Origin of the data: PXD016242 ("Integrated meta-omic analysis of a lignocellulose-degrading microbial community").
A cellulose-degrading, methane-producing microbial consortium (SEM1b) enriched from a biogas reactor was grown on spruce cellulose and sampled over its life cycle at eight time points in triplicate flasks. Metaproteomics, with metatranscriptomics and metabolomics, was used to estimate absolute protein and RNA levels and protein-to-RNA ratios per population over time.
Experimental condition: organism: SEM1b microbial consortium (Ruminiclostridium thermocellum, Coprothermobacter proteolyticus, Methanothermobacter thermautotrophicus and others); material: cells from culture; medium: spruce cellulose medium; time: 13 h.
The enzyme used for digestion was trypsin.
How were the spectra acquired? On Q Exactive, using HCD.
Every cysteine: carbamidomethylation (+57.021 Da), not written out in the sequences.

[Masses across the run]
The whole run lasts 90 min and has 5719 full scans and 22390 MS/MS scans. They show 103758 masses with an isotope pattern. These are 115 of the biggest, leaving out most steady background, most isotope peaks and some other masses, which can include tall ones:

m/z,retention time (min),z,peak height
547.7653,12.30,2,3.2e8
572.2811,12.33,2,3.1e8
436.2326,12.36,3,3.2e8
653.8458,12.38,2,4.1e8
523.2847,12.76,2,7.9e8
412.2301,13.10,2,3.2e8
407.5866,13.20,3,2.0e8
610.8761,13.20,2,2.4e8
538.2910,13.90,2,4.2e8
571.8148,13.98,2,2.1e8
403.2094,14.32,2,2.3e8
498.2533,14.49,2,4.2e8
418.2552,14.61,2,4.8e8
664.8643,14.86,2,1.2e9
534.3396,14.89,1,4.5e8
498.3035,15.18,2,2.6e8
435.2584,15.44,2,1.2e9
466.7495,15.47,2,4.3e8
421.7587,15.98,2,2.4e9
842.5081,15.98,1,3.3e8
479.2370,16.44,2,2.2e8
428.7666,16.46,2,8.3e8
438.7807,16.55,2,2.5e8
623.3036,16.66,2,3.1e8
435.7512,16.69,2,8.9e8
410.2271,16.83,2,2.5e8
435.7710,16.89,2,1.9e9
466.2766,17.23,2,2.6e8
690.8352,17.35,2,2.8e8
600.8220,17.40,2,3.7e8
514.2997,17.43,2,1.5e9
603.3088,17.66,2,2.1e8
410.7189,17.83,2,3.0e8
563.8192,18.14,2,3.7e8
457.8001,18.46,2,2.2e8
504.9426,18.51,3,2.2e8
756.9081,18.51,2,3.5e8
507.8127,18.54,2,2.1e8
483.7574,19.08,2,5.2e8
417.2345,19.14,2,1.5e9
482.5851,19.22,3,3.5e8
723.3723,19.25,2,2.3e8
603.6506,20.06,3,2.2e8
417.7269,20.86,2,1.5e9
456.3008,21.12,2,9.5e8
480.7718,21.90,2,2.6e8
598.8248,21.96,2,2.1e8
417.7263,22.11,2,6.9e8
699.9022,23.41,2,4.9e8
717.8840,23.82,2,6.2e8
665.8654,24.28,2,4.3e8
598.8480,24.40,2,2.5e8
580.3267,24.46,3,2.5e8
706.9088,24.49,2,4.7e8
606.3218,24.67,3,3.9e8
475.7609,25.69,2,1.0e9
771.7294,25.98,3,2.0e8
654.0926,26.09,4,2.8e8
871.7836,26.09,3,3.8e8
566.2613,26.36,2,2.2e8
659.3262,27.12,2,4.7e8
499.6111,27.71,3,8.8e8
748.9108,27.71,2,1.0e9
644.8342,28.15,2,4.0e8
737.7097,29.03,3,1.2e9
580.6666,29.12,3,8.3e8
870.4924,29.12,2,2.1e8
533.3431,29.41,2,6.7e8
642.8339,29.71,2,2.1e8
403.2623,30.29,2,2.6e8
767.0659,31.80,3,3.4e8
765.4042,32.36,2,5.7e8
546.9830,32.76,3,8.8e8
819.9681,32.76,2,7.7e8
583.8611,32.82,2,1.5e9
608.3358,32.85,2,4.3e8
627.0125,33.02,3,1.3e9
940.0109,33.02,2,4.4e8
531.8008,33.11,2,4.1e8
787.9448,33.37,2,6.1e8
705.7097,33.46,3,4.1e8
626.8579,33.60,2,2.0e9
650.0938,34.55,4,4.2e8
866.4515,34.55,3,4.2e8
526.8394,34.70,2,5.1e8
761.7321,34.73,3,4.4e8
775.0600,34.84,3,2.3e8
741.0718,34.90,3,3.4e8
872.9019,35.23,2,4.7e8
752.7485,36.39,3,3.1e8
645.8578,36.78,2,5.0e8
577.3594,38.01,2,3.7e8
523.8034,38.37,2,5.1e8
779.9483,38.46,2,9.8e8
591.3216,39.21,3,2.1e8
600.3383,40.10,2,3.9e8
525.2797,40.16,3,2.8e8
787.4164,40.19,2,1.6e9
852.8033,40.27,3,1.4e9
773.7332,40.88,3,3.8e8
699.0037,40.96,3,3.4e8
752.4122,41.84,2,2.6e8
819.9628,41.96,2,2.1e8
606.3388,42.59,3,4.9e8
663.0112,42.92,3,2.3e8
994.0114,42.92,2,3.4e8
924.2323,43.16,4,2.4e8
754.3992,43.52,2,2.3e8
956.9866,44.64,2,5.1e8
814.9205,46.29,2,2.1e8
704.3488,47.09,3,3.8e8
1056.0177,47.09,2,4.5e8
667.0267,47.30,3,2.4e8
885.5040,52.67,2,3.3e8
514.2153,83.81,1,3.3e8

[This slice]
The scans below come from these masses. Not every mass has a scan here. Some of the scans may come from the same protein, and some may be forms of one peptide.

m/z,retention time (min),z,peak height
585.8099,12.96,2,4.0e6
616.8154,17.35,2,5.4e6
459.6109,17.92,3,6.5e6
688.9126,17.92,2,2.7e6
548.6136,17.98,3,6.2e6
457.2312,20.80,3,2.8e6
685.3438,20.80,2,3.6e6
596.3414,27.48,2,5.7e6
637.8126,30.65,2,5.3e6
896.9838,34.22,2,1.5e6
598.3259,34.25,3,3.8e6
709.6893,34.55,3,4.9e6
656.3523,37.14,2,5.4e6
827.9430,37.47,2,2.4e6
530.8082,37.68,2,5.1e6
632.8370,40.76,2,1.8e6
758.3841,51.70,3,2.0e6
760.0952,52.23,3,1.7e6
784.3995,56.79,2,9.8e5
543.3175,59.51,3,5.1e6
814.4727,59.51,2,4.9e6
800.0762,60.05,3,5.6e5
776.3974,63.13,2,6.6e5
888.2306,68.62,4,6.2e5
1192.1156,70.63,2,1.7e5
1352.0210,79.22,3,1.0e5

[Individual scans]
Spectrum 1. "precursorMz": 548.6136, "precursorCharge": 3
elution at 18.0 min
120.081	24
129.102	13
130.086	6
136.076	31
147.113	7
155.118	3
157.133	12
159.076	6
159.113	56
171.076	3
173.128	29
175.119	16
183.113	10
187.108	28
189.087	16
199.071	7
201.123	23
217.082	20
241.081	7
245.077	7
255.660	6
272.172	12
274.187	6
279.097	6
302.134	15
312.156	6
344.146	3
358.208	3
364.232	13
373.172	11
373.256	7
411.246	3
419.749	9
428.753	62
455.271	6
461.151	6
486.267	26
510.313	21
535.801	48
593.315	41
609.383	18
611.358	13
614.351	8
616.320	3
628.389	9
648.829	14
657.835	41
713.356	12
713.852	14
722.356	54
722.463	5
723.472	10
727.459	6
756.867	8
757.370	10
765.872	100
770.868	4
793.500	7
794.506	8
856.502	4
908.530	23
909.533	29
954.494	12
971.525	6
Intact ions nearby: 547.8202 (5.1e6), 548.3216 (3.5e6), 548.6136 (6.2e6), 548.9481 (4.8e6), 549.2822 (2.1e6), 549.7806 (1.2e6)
Ion assignments: 159.113 (int(VS-CO)), 173.128 (a2), 175.119 (y1), 183.113 (b2-H2O), 187.108 (int(VS)), 189.087 (int(SE-CO)), 199.071 (int(SE-H2O)), 201.123 (b2), 217.082 (int(SE)), 245.077 (int(ED)), 272.172 (y2), 312.156 (b3-H2O), 344.146 (int(EDV)), 364.232 (y6^2+), 411.246 (y3-NH3), 419.749 (y7-H2O^2+), 428.753 (y7^2+), 461.151 (int(SEED)), 486.267 (y8^2+), 535.801 (y9^2+), 593.315 (y10^2+), 611.358 (y5-NH3), 628.389 (y5), 648.829 (y11-H2O^2+), 657.835 (y11^2+), 713.356 (y12-H2O^2+), 713.852 (y12-H2O^2+ 13C), 722.356 (y12^2+), 727.459 (y6), 756.867 (y13-H2O^2+), 757.370 (y13-H2O^2+ 13C), 765.872 (y13^2+), 856.502 (y7), 954.494 (y8-NH3), 971.525 (y8)
Match: LSEEDVDEVSLRPR
Confidence in the match: near certain

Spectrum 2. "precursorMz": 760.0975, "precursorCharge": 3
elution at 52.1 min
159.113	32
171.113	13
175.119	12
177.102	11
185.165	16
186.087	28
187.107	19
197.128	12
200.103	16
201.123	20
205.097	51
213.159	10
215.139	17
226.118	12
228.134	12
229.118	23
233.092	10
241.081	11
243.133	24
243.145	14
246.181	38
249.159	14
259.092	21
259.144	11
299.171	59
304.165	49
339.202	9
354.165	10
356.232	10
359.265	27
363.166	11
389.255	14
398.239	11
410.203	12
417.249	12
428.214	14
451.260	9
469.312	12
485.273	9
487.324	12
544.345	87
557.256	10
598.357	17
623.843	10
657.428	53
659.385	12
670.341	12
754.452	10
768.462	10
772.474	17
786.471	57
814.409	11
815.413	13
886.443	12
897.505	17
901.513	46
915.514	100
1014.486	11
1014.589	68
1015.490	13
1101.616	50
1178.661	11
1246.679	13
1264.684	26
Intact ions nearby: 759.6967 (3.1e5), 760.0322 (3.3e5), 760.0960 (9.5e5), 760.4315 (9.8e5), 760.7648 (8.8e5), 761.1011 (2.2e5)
Ion assignments: 159.113 (int(SV-CO)), 171.113 (int(LG)), 177.102 (a2), 185.165 (int(VI-CO)), 186.087 (int(GQ)), 187.107 (int(SV)), 201.123 (int(VE-CO)), 205.097 (b2), 213.159 (int(VI)), 215.139 (int(LE-CO)), 228.134 (int(IN)), 229.118 (int(VE)), 241.081 (int(EE-H2O)), 243.133 (int(LE)), 243.145 (int(NK)), 246.181 (y2), 259.092 (int(EE)), 299.171 (int(LGQ)), 304.165 (b3), 356.232 (int(INK)), 359.265 (y3), 389.255 (a4), 398.239 (int(GQIV)), 417.249 (b4), 428.214 (int(ELGQ)), 451.260 (b8^2+), 469.312 (y4-H2O), 485.273 (int(NKLE)), 487.324 (y4), 544.345 (y5), 623.843 (b11-H2O^2+), 657.428 (y6), 659.385 (b6), 754.452 (b7-H2O), 768.462 (y7-H2O), 772.474 (b7), 786.471 (y7), 897.505 (y8-H2O), 901.513 (b8), 915.514 (y8), 1014.589 (b9), 1101.616 (y10), 1246.679 (b11-H2O), 1264.684 (b11)
Match: FGVINKLELYSVEELGQIVK
Confidence in the match: near certain

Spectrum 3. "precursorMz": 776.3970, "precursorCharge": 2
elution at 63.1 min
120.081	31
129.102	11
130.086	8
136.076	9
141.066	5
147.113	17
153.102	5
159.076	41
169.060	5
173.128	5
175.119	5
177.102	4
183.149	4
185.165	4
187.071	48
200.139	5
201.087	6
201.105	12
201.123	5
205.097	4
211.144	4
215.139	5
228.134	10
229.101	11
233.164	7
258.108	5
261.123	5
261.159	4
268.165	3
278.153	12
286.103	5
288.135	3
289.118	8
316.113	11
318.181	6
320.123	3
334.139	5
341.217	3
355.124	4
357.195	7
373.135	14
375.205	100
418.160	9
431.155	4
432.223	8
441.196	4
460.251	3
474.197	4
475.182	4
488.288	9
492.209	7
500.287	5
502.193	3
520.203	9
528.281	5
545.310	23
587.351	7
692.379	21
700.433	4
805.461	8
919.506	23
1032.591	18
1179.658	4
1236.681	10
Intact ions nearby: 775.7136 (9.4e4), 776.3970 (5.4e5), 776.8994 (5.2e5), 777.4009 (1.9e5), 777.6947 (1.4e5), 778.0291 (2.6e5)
Ion assignments: 120.081 (Imm-F), 129.102 (y1-H2O), 130.086 (y1-NH3), 147.113 (y1), 159.076 (a2), 169.060 (b2-H2O), 177.102 (int(GF-CO)), 183.149 (int(LP-CO)), 187.071 (b2), 200.139 (int(IN-CO)), 201.087 (int(AE)), 201.105 (int(PM-CO)), 205.097 (int(GF)), 211.144 (int(LP)), 228.134 (int(IN)), 229.101 (int(PM)), 233.164 (int(FI-CO)), 258.108 (int(AEG)), 261.123 (y2-NH3), 261.159 (int(FI)), 268.165 (int(GLP)), 278.153 (y2), 316.113 (b3), 318.181 (int(GFI)), 334.139 (int(EGF)), 341.217 (int(INL)), 355.124 (b4-H2O), 357.195 (y3-H2O), 373.135 (b4), 375.205 (y3), 432.223 (int(GFIN)), 460.251 (y8^2+), 488.288 (y4), 492.209 (a5), 502.193 (b5-H2O), 520.203 (b5), 528.281 (y5-NH3), 545.310 (y5), 692.379 (y6), 805.461 (y7), 919.506 (y8), 1032.591 (y9), 1179.658 (y10), 1236.681 (y11)
Match: DAEGFINLFGLPMK
Confidence in the match: near certain

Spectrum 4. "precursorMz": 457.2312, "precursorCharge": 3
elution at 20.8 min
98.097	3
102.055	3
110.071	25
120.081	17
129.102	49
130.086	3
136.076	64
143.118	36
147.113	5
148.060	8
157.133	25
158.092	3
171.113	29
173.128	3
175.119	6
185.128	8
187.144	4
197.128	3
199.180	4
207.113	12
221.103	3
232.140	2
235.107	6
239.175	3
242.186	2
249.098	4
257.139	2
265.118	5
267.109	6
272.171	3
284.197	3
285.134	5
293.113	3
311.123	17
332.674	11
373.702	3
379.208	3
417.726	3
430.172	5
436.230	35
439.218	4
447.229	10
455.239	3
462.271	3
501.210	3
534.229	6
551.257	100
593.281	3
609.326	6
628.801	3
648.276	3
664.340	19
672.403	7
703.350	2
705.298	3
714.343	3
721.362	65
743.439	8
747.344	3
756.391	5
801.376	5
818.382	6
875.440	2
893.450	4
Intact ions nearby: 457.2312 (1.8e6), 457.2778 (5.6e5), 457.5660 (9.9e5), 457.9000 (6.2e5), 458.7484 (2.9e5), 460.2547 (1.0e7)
Ion assignments: 102.055 (Imm-E), 110.071 (Imm-H), 120.081 (Imm-F), 136.076 (Imm-Y), 148.060 (y1), 157.133 (a2), 185.128 (b2), 293.113 (y2-H2O), 311.123 (y2), 430.172 (int(YEH)), 439.218 (y3), 447.229 (y7^2+), 455.239 (int(HFGL)), 462.271 (int(GLKY)), 501.210 (int(AYEH)), 593.281 (y9^2+), 609.326 (y5), 628.801 (y10^2+), 756.391 (y6), 818.382 (b7), 875.440 (y7-H2O), 893.450 (y7)
Match: LAYEHFGLKYE
Confidence in the match: near certain

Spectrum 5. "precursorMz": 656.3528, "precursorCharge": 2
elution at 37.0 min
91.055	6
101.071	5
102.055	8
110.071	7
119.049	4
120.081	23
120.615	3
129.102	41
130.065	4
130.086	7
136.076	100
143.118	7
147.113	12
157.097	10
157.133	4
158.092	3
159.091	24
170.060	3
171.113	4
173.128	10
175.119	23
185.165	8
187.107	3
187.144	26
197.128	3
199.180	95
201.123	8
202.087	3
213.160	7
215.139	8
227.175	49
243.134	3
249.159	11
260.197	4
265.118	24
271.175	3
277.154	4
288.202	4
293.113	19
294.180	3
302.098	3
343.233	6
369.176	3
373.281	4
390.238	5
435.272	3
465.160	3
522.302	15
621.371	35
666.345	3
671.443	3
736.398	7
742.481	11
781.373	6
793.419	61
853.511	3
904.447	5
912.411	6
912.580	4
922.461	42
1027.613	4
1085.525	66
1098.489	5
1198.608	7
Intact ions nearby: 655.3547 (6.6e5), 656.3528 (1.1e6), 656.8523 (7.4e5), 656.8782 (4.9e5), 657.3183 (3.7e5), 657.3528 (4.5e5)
Ion assignments: 102.055 (Imm-E), 120.081 (Imm-F), 136.076 (Imm-Y), 158.092 (y1-NH3), 175.119 (y1), 187.107 (int(VS)), 199.180 (a2), 227.175 (b2), 249.159 (int(LY-CO)), 265.118 (int(YE-CO)), 271.175 (y2-NH3), 277.154 (int(LY)), 288.202 (y2), 293.113 (int(YE)), 302.098 (int(EGD)), 390.238 (b3), 435.272 (y3), 465.160 (int(YEGD)), 522.302 (y4), 621.371 (y5), 736.398 (y6), 793.419 (y7), 904.447 (y8-H2O), 922.461 (y8), 1085.525 (y9), 1198.608 (y10)
Match: LLYEGDVSFLR
Confidence in the match: near certain
Looks chimeric with: GVEDGIANAILIK, 2+, precursor 656.88. Ions: 147.113 (y1), 157.097 (b2), 260.197 (y2), 373.281 (y3), 671.443 (y6), 742.481 (y7), 912.580 (y9), 1027.613 (y10)

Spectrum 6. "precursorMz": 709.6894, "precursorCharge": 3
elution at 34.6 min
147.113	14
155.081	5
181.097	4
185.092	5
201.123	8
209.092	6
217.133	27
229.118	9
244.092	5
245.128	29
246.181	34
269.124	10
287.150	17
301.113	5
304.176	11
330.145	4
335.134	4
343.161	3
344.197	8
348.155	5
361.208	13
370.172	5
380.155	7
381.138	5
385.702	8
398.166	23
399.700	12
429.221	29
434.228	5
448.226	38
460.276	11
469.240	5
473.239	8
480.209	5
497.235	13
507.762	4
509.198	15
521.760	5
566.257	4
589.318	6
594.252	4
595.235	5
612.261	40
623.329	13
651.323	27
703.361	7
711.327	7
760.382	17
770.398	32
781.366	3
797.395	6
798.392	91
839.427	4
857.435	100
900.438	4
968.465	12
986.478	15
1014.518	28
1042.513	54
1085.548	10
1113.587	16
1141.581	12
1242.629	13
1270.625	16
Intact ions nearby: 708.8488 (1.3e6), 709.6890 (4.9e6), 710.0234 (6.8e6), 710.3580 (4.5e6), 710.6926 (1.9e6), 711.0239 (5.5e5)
Ion assignments: 147.113 (y1), 155.081 (int(PG)), 185.092 (int(PS)), 201.123 (int(VE-CO)), 217.133 (int(FP-CO)), 229.118 (int(VE)), 244.092 (int(NE)), 245.128 (int(FP)), 246.181 (y2), 269.124 (int(PGN)), 287.150 (b2-NH3), 301.113 (int(GNE)), 304.176 (b2), 330.145 (int(PSY-H2O)), 343.161 (int(NEV)), 344.197 (int(PFV)), 348.155 (int(PSY)), 361.208 (y3), 398.166 (int(EPGN)), 399.700 (b6^2+), 429.221 (y8^2+), 448.226 (b7^2+), 460.276 (y4), 473.239 (int(PFVE)), 497.235 (int(PGNEV)), 521.760 (b8^2+), 589.318 (y5), 612.261 (int(PGNEVD)), 623.329 (a5), 651.323 (b5), 703.361 (y6), 760.382 (y7), 770.398 (a6), 781.366 (b6-NH3), 798.392 (b6), 839.427 (y8-H2O), 857.435 (y8), 968.465 (y9-H2O), 986.478 (y9), 1014.518 (a8), 1042.513 (b8), 1085.548 (y10), 1113.587 (a9), 1141.581 (b9), 1242.629 (a10), 1270.625 (b10)
Match: FRPSYFPFVEPGNEVDVK
Confidence in the match: near certain

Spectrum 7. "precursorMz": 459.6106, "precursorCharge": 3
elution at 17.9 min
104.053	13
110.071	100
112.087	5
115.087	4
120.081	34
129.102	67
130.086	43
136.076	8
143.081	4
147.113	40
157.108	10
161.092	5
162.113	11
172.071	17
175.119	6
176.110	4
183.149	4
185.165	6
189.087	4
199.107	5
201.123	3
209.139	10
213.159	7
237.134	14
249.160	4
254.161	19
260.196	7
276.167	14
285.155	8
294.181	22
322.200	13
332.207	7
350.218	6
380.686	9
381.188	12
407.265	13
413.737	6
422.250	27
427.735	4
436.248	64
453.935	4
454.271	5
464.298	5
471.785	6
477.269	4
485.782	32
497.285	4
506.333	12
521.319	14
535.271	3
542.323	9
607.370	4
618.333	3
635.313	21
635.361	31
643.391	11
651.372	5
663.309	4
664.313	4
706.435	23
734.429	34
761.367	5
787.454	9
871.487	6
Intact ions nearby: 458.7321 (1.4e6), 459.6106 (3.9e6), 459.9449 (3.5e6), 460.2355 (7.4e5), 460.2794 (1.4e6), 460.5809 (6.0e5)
Ion assignments: 110.071 (Imm-H), 112.087 (Imm-R-NH3), 120.081 (Imm-F), 129.102 (y1-H2O), 130.086 (y1-NH3), 147.113 (y1), 172.071 (int(GN)), 176.110 (b3^2+), 185.165 (int(VL-CO)), 213.159 (int(VL)), 237.134 (b2-NH3), 254.161 (b2), 285.155 (int(LGN)), 294.181 (y2), 322.200 (y5^2+), 350.218 (int(HVL)), 407.265 (y3), 427.735 (b8-NH3^2+), 436.248 (b8^2+), 453.935 (parent-NH3^3+), 454.271 (parent-NH3^3+ 13C), 464.298 (b4), 477.269 (b9-NH3^2+), 485.782 (b9^2+), 497.285 (int(HVLF)), 506.333 (y4), 521.319 (b5), 542.323 (b10^2+), 607.370 (a6), 618.333 (b6-NH3), 635.361 (b6), 643.391 (y5), 706.435 (a7), 734.429 (b7), 871.487 (b8)
Match: RPPLGNVHVLFK
Confidence in the match: near certain

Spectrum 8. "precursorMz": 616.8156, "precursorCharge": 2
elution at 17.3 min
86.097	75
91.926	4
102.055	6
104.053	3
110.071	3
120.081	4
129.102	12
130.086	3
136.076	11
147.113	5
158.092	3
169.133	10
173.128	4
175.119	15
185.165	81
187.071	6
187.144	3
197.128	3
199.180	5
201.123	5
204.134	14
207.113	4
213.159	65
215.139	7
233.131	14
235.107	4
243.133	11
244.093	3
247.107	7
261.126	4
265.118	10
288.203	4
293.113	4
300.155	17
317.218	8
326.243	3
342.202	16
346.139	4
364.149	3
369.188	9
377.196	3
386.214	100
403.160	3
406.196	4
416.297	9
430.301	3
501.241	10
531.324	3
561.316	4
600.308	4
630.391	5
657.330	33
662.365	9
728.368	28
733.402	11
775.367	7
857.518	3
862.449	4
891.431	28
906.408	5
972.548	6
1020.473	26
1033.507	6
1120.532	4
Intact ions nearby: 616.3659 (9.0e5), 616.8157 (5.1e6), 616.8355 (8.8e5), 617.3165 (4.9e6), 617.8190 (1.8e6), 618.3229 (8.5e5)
Ion assignments: 86.097 (Imm-L/I), 102.055 (Imm-E), 136.076 (Imm-Y), 158.092 (y1-NH3), 175.119 (y1), 185.165 (a2), 207.113 (int(YA-CO)), 213.159 (b2), 215.139 (int(LE-CO)), 235.107 (int(YA)), 243.133 (int(LE)), 265.118 (int(EY-CO)), 293.113 (int(EY)), 342.202 (b3), 346.139 (int(EYA-H2O)), 364.149 (int(EYA)), 369.188 (y3-NH3), 386.214 (y3), 406.196 (int(LEY)), 501.241 (y4), 600.308 (y5), 657.330 (y6), 728.368 (y7), 891.431 (y8), 1020.473 (y9)
Match: VLEYAGVDPNR
Confidence in the match: near certain

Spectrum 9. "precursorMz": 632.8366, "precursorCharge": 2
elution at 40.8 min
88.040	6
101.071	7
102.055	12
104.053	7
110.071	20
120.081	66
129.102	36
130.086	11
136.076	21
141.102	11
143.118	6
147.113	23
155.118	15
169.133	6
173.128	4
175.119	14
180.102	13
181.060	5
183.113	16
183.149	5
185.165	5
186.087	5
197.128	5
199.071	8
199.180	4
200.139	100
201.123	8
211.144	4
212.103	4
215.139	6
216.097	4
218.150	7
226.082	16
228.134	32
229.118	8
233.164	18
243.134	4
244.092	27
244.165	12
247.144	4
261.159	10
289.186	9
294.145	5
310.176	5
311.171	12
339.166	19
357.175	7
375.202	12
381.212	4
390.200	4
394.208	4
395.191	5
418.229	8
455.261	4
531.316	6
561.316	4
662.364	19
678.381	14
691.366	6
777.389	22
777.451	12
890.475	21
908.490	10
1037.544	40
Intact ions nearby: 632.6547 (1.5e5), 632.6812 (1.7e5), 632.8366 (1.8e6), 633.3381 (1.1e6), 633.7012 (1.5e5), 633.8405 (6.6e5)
Ion assignments: 102.055 (a1), 104.053 (Imm-M), 120.081 (Imm-F), 129.102 (y1-H2O), 130.086 (y1-NH3), 147.113 (y1), 200.139 (y2-H2O), 201.123 (y2-NH3), 216.097 (a2), 218.150 (y2), 226.082 (b2-H2O), 244.092 (b2), 289.186 (y3), 339.166 (b3-H2O), 357.175 (b3), 390.200 (int(FIE)), 418.229 (y4), 531.316 (y5), 678.381 (y6), 777.451 (y7), 890.475 (y8-H2O), 908.490 (y8)
Match: ENLMVFIEAAK
Confidence in the match: near certain

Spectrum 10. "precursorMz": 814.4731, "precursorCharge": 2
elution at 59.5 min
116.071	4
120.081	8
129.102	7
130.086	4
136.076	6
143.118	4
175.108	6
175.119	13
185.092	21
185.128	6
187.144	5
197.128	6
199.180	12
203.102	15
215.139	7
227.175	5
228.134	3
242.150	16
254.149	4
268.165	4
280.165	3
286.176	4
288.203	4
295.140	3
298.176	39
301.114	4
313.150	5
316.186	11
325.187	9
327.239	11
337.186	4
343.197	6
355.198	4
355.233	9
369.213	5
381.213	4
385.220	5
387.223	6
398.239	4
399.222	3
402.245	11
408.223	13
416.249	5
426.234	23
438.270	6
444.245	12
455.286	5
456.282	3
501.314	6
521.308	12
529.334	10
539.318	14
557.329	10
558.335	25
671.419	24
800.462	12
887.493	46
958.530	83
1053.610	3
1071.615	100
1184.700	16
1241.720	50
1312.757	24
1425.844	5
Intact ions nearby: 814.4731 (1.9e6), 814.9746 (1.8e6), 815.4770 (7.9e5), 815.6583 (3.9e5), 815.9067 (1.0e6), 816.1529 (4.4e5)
Ion assignments: 175.108 (a2), 175.119 (y1), 185.092 (b2-H2O), 185.128 (int(LA)), 187.144 (int(TL-CO)), 197.128 (int(TL-H2O)), 199.180 (int(II-CO)), 203.102 (b2), 215.139 (int(TL)), 227.175 (int(II)), 228.134 (int(NL)), 242.150 (int(LAG)), 268.165 (int(TLA-H2O)), 286.176 (int(TLA)), 288.203 (y2), 298.176 (b3-H2O), 316.186 (b3), 343.197 (int(TLAG)), 355.233 (int(LAGI)), 369.213 (b4-H2O), 385.220 (y3-NH3), 387.223 (b4), 399.222 (int(ELGV)), 402.245 (y3), 416.249 (a5), 426.234 (b5-H2O), 444.245 (b5), 501.314 (y4), 529.334 (a6), 539.318 (b6-H2O), 557.329 (b6), 558.335 (y5), 671.419 (y6), 800.462 (y7), 887.493 (y8), 958.530 (y9), 1053.610 (y10-H2O), 1071.615 (y10), 1184.700 (y11), 1241.720 (y12), 1312.757 (y13), 1425.844 (y14)
Match: TTLAGIIASELGVNLR
Confidence in the match: near certain

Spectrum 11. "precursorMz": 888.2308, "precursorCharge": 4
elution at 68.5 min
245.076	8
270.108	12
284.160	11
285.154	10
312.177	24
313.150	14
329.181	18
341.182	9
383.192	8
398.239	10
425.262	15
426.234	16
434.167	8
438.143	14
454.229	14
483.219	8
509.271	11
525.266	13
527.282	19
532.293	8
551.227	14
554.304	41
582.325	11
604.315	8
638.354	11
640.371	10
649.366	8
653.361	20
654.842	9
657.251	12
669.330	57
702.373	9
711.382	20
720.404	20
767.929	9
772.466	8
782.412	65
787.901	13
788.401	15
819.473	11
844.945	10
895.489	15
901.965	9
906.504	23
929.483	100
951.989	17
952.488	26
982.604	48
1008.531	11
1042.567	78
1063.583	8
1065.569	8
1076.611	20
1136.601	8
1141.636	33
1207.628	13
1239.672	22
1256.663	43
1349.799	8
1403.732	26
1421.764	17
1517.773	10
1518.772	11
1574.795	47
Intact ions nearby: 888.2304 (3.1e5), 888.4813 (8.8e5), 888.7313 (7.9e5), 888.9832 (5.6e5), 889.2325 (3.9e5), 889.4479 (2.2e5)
Ion assignments: 245.076 (int(DE)), 270.108 (int(PGD)), 284.160 (b3-H2O), 285.154 (int(NLG)), 312.177 (y2), 313.150 (int(SGPA)), 329.181 (int(LTN)), 341.182 (b4-H2O), 383.192 (int(PGDL)), 425.262 (y3), 434.167 (int(GNFD)), 454.229 (int(PGDLA)), 509.271 (b6-H2O), 525.266 (int(PGDLAA)), 527.282 (b6), 554.304 (y4), 640.371 (b7), 669.330 (y5), 702.373 (y11^2+), 711.382 (b15^2+), 767.929 (b16^2+), 782.412 (y6), 787.901 (y13^2+), 788.401 (y13^2+ 13C), 929.483 (y7), 951.989 (y16^2+), 952.488 (y16^2+ 13C), 1008.531 (y17^2+), 1042.567 (y8), 1065.569 (b22-NH3^2+), 1141.636 (y9), 1256.663 (y10), 1403.732 (y11), 1421.764 (b15), 1517.773 (y12), 1518.772 (y12 13C), 1574.795 (y13)
Match: ITSGPAIEKPGDLAAILTNLGNFDVLFIDEIHR
Confidence in the match: near certain

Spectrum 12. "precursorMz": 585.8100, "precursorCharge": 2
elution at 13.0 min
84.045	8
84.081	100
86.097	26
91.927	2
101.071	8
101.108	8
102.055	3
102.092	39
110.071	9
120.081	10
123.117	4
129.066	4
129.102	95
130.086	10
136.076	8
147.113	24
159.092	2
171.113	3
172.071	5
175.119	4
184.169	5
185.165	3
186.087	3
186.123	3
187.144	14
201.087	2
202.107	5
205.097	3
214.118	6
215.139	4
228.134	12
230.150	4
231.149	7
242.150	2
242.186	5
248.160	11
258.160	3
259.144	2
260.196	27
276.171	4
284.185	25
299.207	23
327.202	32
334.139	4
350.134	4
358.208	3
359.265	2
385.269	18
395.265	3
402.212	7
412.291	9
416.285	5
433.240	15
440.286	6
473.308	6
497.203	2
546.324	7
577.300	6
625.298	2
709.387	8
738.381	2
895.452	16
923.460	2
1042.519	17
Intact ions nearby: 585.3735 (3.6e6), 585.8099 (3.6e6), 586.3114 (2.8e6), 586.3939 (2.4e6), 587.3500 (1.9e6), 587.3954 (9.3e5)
Ion assignments: 84.045 (Imm-E-H2O), 84.081 (Imm-K-NH3), 86.097 (Imm-L/I), 101.071 (Imm-Q), 101.108 (a1), 102.055 (Imm-E), 120.081 (Imm-F), 129.102 (y1-H2O), 130.086 (y1-NH3), 136.076 (Imm-Y), 147.113 (y1), 230.150 (y2-H2O), 248.160 (y2), 258.160 (b2-H2O), 259.144 (b2-NH3), 276.171 (b2), 334.139 (int(FGE)), 350.134 (int(GEY)), 358.208 (y3-H2O), 433.240 (y4), 497.203 (int(FGEY)), 546.324 (y5), 577.300 (parent-NH3^2+), 625.298 (b5), 709.387 (y6), 738.381 (b6), 895.452 (y8), 923.460 (b8), 1042.519 (y9)
Match: KFGEYIGQTK
Confidence in the match: near certain

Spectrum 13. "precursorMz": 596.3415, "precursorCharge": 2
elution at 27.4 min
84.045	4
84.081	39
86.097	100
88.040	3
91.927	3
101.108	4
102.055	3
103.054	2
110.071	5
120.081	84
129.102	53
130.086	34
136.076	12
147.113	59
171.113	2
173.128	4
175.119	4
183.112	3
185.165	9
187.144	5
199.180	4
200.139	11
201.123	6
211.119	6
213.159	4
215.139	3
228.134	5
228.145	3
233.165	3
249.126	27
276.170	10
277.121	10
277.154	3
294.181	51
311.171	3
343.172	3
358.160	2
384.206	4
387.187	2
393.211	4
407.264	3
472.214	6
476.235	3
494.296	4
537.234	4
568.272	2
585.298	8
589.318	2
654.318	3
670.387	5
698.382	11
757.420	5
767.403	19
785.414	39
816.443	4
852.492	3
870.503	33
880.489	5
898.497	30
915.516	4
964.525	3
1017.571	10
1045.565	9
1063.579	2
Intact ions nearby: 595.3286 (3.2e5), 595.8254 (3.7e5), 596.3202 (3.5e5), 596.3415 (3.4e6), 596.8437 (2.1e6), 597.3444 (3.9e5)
Ion assignments: 84.045 (Imm-E-H2O), 84.081 (Imm-K-NH3), 86.097 (Imm-L/I), 88.040 (Imm-D), 101.108 (Imm-K), 102.055 (Imm-E), 120.081 (Imm-F), 129.102 (y1-H2O), 130.086 (y1-NH3), 147.113 (y1), 173.128 (int(LS-CO)), 183.112 (int(LS-H2O)), 201.123 (int(LS)), 211.119 (b2-NH3), 228.145 (b2), 276.170 (y2-H2O), 277.154 (y2-NH3), 294.181 (y2), 343.172 (b3), 358.160 (int(DEL)), 384.206 (b7-H2O^2+), 393.211 (b7^2+), 407.264 (y3), 472.214 (b4), 494.296 (y4), 568.272 (b5-NH3), 585.298 (b5), 670.387 (a6), 698.382 (b6), 757.420 (a7), 767.403 (b7-H2O), 785.414 (b7), 870.503 (a8), 880.489 (b8-H2O), 898.497 (b8), 964.525 (y8), 1017.571 (a9), 1045.565 (b9)
Match: ARDELLSIFK
Confidence in the match: near certain

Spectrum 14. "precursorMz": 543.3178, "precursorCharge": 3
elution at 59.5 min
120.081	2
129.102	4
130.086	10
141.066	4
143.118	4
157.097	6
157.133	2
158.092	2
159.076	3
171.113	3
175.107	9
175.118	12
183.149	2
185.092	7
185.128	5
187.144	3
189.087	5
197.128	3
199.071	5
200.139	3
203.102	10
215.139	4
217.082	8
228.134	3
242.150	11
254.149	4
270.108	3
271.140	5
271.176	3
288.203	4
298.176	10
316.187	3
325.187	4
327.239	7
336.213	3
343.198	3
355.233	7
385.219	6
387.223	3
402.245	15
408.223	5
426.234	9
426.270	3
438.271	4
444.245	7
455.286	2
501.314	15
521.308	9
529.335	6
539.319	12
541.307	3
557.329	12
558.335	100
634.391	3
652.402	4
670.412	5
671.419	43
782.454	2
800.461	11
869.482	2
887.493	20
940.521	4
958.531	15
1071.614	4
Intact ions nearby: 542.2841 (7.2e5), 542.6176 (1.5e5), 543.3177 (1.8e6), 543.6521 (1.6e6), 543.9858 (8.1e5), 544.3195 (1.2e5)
The same neutral mass as scan 10, in a different charge state and at about the same time. Shared peaks include that scan's y3, y4, y5, y6, y7, y8, y9 and y10.
Ion assignments: 129.102 (int(GV-CO)), 141.066 (int(AS-H2O)), 143.118 (int(GI-CO)), 157.097 (int(GV)), 157.133 (int(LA-CO)), 158.092 (y1-NH3), 159.076 (int(AS)), 171.113 (int(GI)), 175.107 (a2), 175.118 (y1), 185.092 (b2-H2O), 185.128 (int(LA)), 187.144 (int(TL-CO)), 189.087 (int(SE-CO)), 197.128 (int(TL-H2O)), 199.071 (int(SE-H2O)), 200.139 (int(NL-CO)), 203.102 (b2), 215.139 (int(TL)), 217.082 (int(SE)), 228.134 (int(NL)), 242.150 (int(LAG)), 271.140 (int(GVN)), 271.176 (y2-NH3), 288.203 (y2), 298.176 (b3-H2O), 316.187 (b3), 336.213 (y6^2+), 343.198 (int(TLAG)), 355.233 (int(LAGI)), 385.219 (y3-NH3), 387.223 (b4), 402.245 (y3), 426.234 (b5-H2O), 444.245 (b5), 501.314 (y4), 529.335 (a6), 539.319 (b6-H2O), 541.307 (y5-NH3), 557.329 (b6), 558.335 (y5), 652.402 (b7-H2O), 670.412 (b7), 671.419 (y6), 782.454 (y7-H2O), 800.461 (y7), 869.482 (y8-H2O), 887.493 (y8), 940.521 (y9-H2O), 958.531 (y9), 1071.614 (y10)
Match: TTLAGIIASELGVNLR
Confidence in the match: near certain

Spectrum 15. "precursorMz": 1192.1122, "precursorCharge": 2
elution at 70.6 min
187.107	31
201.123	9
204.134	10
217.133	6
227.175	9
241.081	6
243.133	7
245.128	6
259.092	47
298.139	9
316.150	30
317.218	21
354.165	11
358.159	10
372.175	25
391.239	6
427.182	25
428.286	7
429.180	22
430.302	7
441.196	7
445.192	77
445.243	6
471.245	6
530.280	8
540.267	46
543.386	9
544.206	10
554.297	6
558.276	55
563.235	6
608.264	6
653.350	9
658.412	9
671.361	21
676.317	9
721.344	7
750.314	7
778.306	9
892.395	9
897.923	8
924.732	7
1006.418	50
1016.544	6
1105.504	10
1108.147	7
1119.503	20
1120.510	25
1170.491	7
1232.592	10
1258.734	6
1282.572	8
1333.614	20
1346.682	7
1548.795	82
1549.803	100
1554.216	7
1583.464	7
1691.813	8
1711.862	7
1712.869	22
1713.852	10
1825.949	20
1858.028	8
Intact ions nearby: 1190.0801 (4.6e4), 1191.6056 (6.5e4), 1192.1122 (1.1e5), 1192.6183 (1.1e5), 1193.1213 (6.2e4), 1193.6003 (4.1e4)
Ion assignments: 187.107 (b2), 204.134 (y2), 227.175 (int(IL)), 241.081 (int(EE-H2O)), 243.133 (int(EI)), 259.092 (int(EE)), 298.139 (b3-H2O), 316.150 (b3), 317.218 (y3), 354.165 (int(EEI-H2O)), 358.159 (int(VEE)), 372.175 (int(EEI)), 427.182 (b4-H2O), 429.180 (int(PAME)), 430.302 (y4), 445.192 (b4), 445.243 (int(LYPA)), 471.245 (int(VEEI)), 530.280 (a5), 540.267 (b5-H2O), 543.386 (y5), 544.206 (int(PAMED)), 558.276 (b5), 653.350 (b6-H2O), 658.412 (y6), 671.361 (b6), 1548.795 (y14), 1549.803 (y14 13C), 1711.862 (y15), 1712.869 (y15 13C)
Match: SVEEILYPAMEDYALDIIIGK at M+1
Confidence in the match: very likely

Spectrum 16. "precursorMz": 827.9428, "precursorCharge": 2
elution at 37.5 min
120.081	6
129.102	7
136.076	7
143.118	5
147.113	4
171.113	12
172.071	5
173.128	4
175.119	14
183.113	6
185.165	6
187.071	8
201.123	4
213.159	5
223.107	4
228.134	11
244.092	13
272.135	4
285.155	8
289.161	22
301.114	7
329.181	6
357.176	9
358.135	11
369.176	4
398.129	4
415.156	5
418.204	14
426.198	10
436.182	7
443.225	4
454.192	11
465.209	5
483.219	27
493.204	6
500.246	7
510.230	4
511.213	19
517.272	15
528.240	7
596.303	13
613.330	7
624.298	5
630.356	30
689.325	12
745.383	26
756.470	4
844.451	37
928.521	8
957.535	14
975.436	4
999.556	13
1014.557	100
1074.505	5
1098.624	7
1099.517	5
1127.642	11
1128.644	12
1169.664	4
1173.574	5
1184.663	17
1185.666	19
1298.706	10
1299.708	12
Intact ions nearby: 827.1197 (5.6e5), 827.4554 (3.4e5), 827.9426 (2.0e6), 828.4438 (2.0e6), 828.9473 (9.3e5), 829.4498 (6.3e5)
Ion assignments: 143.118 (a2), 171.113 (b2), 172.071 (int(NG)), 175.119 (y1), 185.165 (int(IV-CO)), 187.071 (int(GE)), 213.159 (int(IV)), 228.134 (b3), 244.092 (int(EN)), 272.135 (y2-NH3), 285.155 (int(NGI)), 289.161 (y2), 301.114 (int(GEN)), 329.181 (a4), 357.176 (b4), 358.135 (int(GGEN)), 418.204 (y3), 454.192 (b5-NH3), 500.246 (y4-NH3), 510.230 (b6-H2O), 511.213 (b6-NH3), 517.272 (y4), 528.240 (b6), 613.330 (y5-NH3), 624.298 (b7-NH3), 630.356 (y5), 745.383 (y6), 844.451 (y7), 957.535 (y8), 1014.557 (y9), 1127.642 (y10), 1128.644 (y10 13C), 1184.663 (y11), 1185.666 (y11 13C), 1298.706 (y12), 1299.708 (y12 13C)
Match: IGGENGIGIVDIVENR
Confidence in the match: likely
Alternatives: IGGENGIGIVDLVENR [long shot]
Mass alone cannot separate the I and L versions.

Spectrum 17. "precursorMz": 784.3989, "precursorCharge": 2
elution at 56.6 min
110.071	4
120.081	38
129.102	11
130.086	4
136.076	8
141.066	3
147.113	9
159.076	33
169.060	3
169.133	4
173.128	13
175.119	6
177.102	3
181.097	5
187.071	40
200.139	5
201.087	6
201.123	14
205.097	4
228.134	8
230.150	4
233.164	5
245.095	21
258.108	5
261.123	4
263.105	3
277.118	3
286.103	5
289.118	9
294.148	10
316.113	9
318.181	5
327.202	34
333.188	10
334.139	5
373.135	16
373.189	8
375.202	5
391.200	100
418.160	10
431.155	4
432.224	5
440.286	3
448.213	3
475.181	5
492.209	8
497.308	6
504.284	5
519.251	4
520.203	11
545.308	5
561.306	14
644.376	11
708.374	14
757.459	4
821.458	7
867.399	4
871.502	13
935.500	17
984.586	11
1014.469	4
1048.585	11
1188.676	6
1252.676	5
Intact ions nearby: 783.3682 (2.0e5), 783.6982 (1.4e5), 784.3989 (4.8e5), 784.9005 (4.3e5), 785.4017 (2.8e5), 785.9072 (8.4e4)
Relative to scan 3, the neutral mass is about 16.00 Da heavier. Recurring here: that scan's b2, b3, b4, b5 and y1. Moved by the same mass: scan 3's y2 to 294.148, y3 to 391.200, y4 to 504.284, y5 to 561.306, y6 to 708.374.
Ion assignments: 120.081 (Imm-F), 129.102 (y1-H2O), 130.086 (y1-NH3), 147.113 (y1), 159.076 (a2), 169.060 (b2-H2O), 177.102 (int(GF-CO)), 187.071 (b2), 200.139 (int(IN-CO)), 201.087 (int(AE)), 205.097 (int(GF)), 228.134 (int(IN)), 230.150 (y2-CH4SO), 245.095 (int(PM[Oxidation])), 258.108 (int(AEG)), 277.118 (y2-NH3), 294.148 (y2), 316.113 (b3), 318.181 (int(GFI)), 327.202 (y3-CH4SO), 334.139 (int(EGF)), 373.135 (b4), 373.189 (y3-H2O), 375.202 (int(FIN)), 391.200 (y3), 432.224 (int(GFIN)), 440.286 (y4-CH4SO), 492.209 (a5), 497.308 (y5-CH4SO), 504.284 (y4), 520.203 (b5), 561.306 (y5), 644.376 (y6-CH4SO), 708.374 (y6), 757.459 (y7-CH4SO), 821.458 (y7), 871.502 (y8-CH4SO), 935.500 (y8), 984.586 (y9-CH4SO), 1048.585 (y9), 1188.676 (y11-CH4SO), 1252.676 (y11)
Match: DAEGFINLFGLPM[Oxidation]K
Confidence in the match: near certain

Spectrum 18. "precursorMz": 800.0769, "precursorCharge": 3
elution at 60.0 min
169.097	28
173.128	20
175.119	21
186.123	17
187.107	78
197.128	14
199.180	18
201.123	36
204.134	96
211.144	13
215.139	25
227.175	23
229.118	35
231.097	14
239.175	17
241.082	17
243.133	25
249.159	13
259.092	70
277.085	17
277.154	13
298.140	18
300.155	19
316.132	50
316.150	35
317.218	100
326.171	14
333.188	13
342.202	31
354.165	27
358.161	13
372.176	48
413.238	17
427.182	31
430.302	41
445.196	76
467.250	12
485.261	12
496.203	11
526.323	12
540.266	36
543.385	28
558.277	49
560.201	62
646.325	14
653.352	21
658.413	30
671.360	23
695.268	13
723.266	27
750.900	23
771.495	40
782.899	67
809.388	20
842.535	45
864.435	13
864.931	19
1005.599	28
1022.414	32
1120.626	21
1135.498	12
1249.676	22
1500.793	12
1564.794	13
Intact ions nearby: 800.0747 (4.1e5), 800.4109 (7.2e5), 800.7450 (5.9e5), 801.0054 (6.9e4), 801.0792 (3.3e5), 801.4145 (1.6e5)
Ion assignments: 169.097 (b2-H2O), 186.123 (y2-H2O), 187.107 (b2), 199.180 (int(IL-CO)), 201.123 (int(VE-CO)), 204.134 (y2), 215.139 (int(EI-CO)), 227.175 (int(IL)), 229.118 (int(VE)), 231.097 (int(EE-CO)), 241.082 (int(EE-H2O)), 243.133 (int(EI)), 249.159 (int(LY-CO)), 259.092 (int(EE)), 277.085 (int(M[Oxidation]E)), 277.154 (int(LY)), 298.140 (b3-H2O), 300.155 (int(ALD)), 316.132 (int(PAM[Oxidation])), 316.150 (b3), 317.218 (y3), 342.202 (int(LDI)), 354.165 (int(EEI-H2O)), 358.161 (int(VEE)), 372.176 (int(EEI)), 413.238 (int(ALDI)), 427.182 (b4-H2O), 430.302 (y4), 445.196 (b4), 485.261 (int(EEIL)), 540.266 (b5-H2O), 543.385 (y5), 558.277 (b5), 560.201 (int(PAM[Oxidation]ED)), 653.352 (b6-H2O), 658.413 (y6), 671.360 (b6), 723.266 (int(PAM[Oxidation]EDY)), 750.900 (y14-CH4SO^2+), 771.495 (y7), 782.899 (y14^2+), 842.535 (y8), 864.435 (y15^2+), 864.931 (y15^2+ 13C), 1005.599 (y9), 1120.626 (y10), 1249.676 (y11), 1500.793 (y14-CH4SO), 1564.794 (y14)
Match: SVEEILYPAM[Oxidation]EDYALDIIIGK
Confidence in the match: near certain

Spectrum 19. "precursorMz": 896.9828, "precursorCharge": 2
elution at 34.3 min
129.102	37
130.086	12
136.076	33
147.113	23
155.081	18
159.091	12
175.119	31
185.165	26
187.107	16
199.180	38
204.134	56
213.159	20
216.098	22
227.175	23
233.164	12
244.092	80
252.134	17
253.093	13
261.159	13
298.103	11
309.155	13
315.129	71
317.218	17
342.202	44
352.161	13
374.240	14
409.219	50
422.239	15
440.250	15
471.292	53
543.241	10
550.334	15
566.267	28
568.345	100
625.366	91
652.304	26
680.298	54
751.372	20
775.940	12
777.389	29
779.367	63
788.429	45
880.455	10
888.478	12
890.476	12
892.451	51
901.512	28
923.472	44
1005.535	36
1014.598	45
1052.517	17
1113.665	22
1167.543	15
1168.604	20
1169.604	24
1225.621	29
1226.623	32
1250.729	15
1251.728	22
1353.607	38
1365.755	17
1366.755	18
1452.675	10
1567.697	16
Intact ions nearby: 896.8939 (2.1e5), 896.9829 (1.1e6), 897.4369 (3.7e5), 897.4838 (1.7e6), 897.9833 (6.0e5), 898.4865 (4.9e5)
Ion assignments: 129.102 (y1-H2O), 130.086 (y1-NH3), 136.076 (Imm-Y), 147.113 (y1), 155.081 (int(GP)), 185.165 (int(VL-CO)), 187.107 (y2-NH3), 199.180 (int(LL-CO)), 204.134 (y2), 213.159 (int(VL)), 216.098 (a2), 227.175 (int(LL)), 244.092 (b2), 252.134 (int(GPP)), 253.093 (int(DH)), 298.103 (b3-NH3), 309.155 (int(GPPG)), 315.129 (b3), 317.218 (y3), 352.161 (int(DHV)), 374.240 (y4), 422.239 (int(PPGLG)), 471.292 (y5), 543.241 (b5), 568.345 (y6), 625.366 (y7), 652.304 (a6), 680.298 (b6), 751.372 (a7), 779.367 (b7), 788.429 (y8), 892.451 (b8), 901.512 (y9), 1005.535 (b9), 1014.598 (y10), 1113.665 (y11), 1168.604 (b10), 1169.604 (b10 13C), 1225.621 (b11), 1226.623 (b11 13C), 1250.729 (y12), 1251.728 (y12 13C), 1365.755 (y13), 1366.755 (y13 13C)
Match: NEALDHVLLYGPPGLGK
Confidence in the match: near certain

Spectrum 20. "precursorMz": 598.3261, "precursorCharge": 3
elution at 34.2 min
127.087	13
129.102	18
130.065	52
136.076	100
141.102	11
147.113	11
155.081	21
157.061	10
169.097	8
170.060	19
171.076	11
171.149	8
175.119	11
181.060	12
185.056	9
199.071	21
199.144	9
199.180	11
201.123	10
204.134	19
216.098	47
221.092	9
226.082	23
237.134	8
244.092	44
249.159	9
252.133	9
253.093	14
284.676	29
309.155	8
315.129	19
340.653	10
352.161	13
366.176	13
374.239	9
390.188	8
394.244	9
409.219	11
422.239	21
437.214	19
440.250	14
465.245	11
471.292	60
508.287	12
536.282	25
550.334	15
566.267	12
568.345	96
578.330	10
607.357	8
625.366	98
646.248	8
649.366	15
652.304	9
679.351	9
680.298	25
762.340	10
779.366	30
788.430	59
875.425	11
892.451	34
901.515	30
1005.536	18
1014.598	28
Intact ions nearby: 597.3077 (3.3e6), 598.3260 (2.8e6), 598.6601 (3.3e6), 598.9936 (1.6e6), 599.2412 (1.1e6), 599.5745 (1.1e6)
Same neutral mass as scan 19, at another charge and at about the same time. The peaks in common include scan 19's y2, y4, y5, y6, y7, y8, y9 and y10.
Ion assignments: 127.087 (int(GP-CO)), 129.102 (y1-H2O), 136.076 (Imm-Y), 147.113 (y1), 155.081 (int(GP)), 204.134 (y2), 216.098 (a2), 221.092 (int(YG)), 226.082 (b2-H2O), 237.134 (int(HV)), 244.092 (b2), 252.133 (int(GPP)), 253.093 (int(DH)), 284.676 (y6^2+), 309.155 (int(GPPG)), 315.129 (b3), 340.653 (b6^2+), 352.161 (int(DHV)), 366.176 (int(LDH)), 374.239 (y4), 390.188 (b7^2+), 422.239 (int(PPGLG)), 437.214 (int(ALDH)), 465.245 (int(LDHV)), 471.292 (y5), 568.345 (y6), 625.366 (y7), 652.304 (a6), 680.298 (b6), 762.340 (b7-NH3), 779.366 (b7), 788.430 (y8), 875.425 (b8-NH3), 892.451 (b8), 901.515 (y9), 1005.536 (b9), 1014.598 (y10)
Match: NEALDHVLLYGPPGLGK
Confidence in the match: near certain

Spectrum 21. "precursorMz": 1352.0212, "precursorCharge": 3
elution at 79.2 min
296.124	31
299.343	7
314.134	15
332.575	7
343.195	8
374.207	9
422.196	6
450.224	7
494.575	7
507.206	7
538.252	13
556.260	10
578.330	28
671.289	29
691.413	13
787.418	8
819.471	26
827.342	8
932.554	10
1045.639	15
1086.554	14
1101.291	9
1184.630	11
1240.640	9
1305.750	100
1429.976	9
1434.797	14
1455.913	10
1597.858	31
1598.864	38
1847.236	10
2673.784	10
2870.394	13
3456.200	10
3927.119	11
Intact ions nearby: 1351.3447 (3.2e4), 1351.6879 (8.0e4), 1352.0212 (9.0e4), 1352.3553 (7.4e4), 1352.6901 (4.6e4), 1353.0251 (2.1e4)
Ion assignments: 296.124 (int(PDT-H2O)), 314.134 (int(PDT)), 343.195 (int(ATIG)), 374.207 (int(PYL)), 507.206 (int(EDVY)), 556.260 (int(PDTIE)), 578.330 (y5), 671.289 (int(PDTIED)), 691.413 (y6), 819.471 (y7), 932.554 (y8), 1045.639 (y9), 1305.750 (y11), 1434.797 (y12), 1597.858 (y13), 1598.864 (y13 13C)
Match: FGGGPVGLDTLAATIGEEPDTIEDVYEPYLLQLGFINK at M+2
Confidence in the match: toss-up

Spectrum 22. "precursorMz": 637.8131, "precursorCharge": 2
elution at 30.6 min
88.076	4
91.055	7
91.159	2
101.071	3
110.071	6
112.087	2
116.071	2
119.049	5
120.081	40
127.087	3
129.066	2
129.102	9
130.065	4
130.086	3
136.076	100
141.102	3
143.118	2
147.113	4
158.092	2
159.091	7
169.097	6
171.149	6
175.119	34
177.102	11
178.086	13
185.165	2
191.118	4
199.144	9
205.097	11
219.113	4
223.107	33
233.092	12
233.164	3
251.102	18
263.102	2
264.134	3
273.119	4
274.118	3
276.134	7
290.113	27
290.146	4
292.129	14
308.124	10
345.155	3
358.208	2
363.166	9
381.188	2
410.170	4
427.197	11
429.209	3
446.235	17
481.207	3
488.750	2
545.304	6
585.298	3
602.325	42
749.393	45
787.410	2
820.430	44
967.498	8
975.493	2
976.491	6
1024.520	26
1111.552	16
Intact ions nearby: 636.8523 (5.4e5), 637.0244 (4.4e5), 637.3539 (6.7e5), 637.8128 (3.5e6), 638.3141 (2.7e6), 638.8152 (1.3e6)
Ion assignments: 112.087 (Imm-R-NH3), 120.081 (Imm-F), 136.076 (Imm-Y), 158.092 (y1-NH3), 175.119 (y1), 177.102 (int(GF-CO)), 191.118 (int(FA-CO)), 205.097 (int(GF)), 219.113 (int(FA)), 223.107 (a2), 233.092 (b2-H2O), 251.102 (b2), 273.119 (y2-NH3), 274.118 (int(SGF-H2O)), 276.134 (int(GFA)), 290.113 (b3-H2O), 290.146 (y2), 292.129 (int(SGF)), 308.124 (b3), 363.166 (int(SGFA)), 429.209 (y4-NH3), 446.235 (y4), 545.304 (y5), 585.298 (y6-NH3), 602.325 (y6), 749.393 (y7), 820.430 (y8), 967.498 (y9), 1024.520 (y10), 1111.552 (y11)
Match: YSGFAFGVGVDR
Confidence in the match: near certain

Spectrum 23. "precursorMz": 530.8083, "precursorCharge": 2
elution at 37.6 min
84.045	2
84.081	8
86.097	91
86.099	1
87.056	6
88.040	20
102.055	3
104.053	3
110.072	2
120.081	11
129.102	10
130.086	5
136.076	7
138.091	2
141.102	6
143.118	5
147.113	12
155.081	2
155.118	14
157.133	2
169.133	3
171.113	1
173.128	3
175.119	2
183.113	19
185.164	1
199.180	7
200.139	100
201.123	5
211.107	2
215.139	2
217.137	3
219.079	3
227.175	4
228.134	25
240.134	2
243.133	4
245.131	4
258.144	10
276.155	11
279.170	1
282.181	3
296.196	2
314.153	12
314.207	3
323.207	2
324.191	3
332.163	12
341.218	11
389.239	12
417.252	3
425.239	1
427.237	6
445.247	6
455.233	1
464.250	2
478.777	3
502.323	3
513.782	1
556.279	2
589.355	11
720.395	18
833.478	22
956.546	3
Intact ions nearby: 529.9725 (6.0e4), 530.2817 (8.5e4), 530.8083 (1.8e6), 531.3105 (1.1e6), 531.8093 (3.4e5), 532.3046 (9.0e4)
Ion assignments: 84.045 (Imm-E-H2O), 84.081 (Imm-K-NH3), 86.097 (Imm-L/I), 87.056 (a1), 102.055 (Imm-E), 104.053 (Imm-M), 129.102 (y1-H2O), 130.086 (y1-NH3), 147.113 (y1), 173.128 (int(SI-CO)), 183.113 (int(SI-H2O)), 199.180 (int(LL-CO)), 200.139 (a2), 201.123 (int(SI)), 211.107 (b2-NH3), 215.139 (int(IE-CO)), 217.137 (int(LM-CO)), 219.079 (int(MS)), 227.175 (int(LL)), 228.134 (b2), 243.133 (int(IE)), 245.131 (int(LM)), 258.144 (y2-H2O), 276.155 (y2), 296.196 (int(SII-H2O)), 314.153 (int(LMS-H2O)), 314.207 (int(SII)), 323.207 (b3-H2O), 324.191 (b3-NH3), 332.163 (int(LMS)), 341.218 (b3), 389.239 (y3), 445.247 (int(LLMS)), 455.233 (b4-NH3), 502.323 (y4), 589.355 (y5), 720.395 (y6), 833.478 (y7)
Match: NLLMSIIEK
Confidence in the match: near certain

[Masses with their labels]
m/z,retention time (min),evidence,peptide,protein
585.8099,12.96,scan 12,KFGEYIGQTK,ruvB
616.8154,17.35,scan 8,VLEYAGVDPNR,pheS
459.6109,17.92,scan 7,RPPLGNVHVLFK,pheS
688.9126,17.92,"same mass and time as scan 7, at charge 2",RPPLGNVHVLFK,pheS
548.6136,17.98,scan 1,LSEEDVDEVSLRPR,ruvB
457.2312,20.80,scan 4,LAYEHFGLKYE,ruvB
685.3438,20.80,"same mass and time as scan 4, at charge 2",LAYEHFGLKYE,ruvB
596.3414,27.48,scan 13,ARDELLSIFK,pheS
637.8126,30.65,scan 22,YSGFAFGVGVDR,pheS
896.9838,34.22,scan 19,NEALDHVLLYGPPGLGK,ruvB
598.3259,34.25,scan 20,NEALDHVLLYGPPGLGK,ruvB
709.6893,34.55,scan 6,FRPSYFPFVEPGNEVDVK,pheS
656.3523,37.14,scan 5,LLYEGDVSFLR,pheS
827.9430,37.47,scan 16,IGGENGIGIVDIVENR (I or L uncertain),argG
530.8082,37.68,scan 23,NLLMSIIEK,ruvB
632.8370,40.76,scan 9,ENLMVFIEAAK,ruvB
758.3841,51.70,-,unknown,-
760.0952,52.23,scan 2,FGVINKLELYSVEELGQIVK,ruvB
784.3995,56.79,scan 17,DAEGFINLFGLPM[Oxidation]K,argG
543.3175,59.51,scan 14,TTLAGIIASELGVNLR,ruvB
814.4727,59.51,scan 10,TTLAGIIASELGVNLR,ruvB
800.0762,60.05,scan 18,SVEEILYPAM[Oxidation]EDYALDIIIGK,ruvB
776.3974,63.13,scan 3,DAEGFINLFGLPMK,argG
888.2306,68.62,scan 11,ITSGPAIEKPGDLAAILTNLGNFDVLFIDEIHR,ruvB
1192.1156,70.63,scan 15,SVEEILYPAMEDYALDIIIGK at M+1,ruvB
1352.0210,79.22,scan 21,FGGGPVGLDTLAATIGEEPDTIEDVYEPYLLQLGFINK at M+2 (uncertain),"ruvB, if the peptide is right"

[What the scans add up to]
- Scans 1, 2, 4, 9, 10, 11, 12, 14, 15, 18, 19, 20 and 23: 10 peptides of Holliday junction branch migration complex subunit RuvB (ruvB, A3DBU4, Acetivibrio thermocellus). These scans cover residues 10-33, 36-46, 49-114, 118-138, 172-191, 264-272 and 320-330 of its 330 residues. Scan 21 may belong here too.
- Scans 3, 16 and 17: 2 peptides of Argininosuccinate synthase (argG, A3DBU1, Acetivibrio thermocellus). These scans cover residues 250-265 and 380-393 of its 405 residues.
- Scans 5, 6, 7, 8, 13 and 22: 6 peptides of Phenylalanine--tRNA ligase alpha subunit (pheS, B5Y859, Coprothermobacter proteolyticus). These scans cover residues 102-123, 245-262, 292-314 and 327-337 of its 339 residues.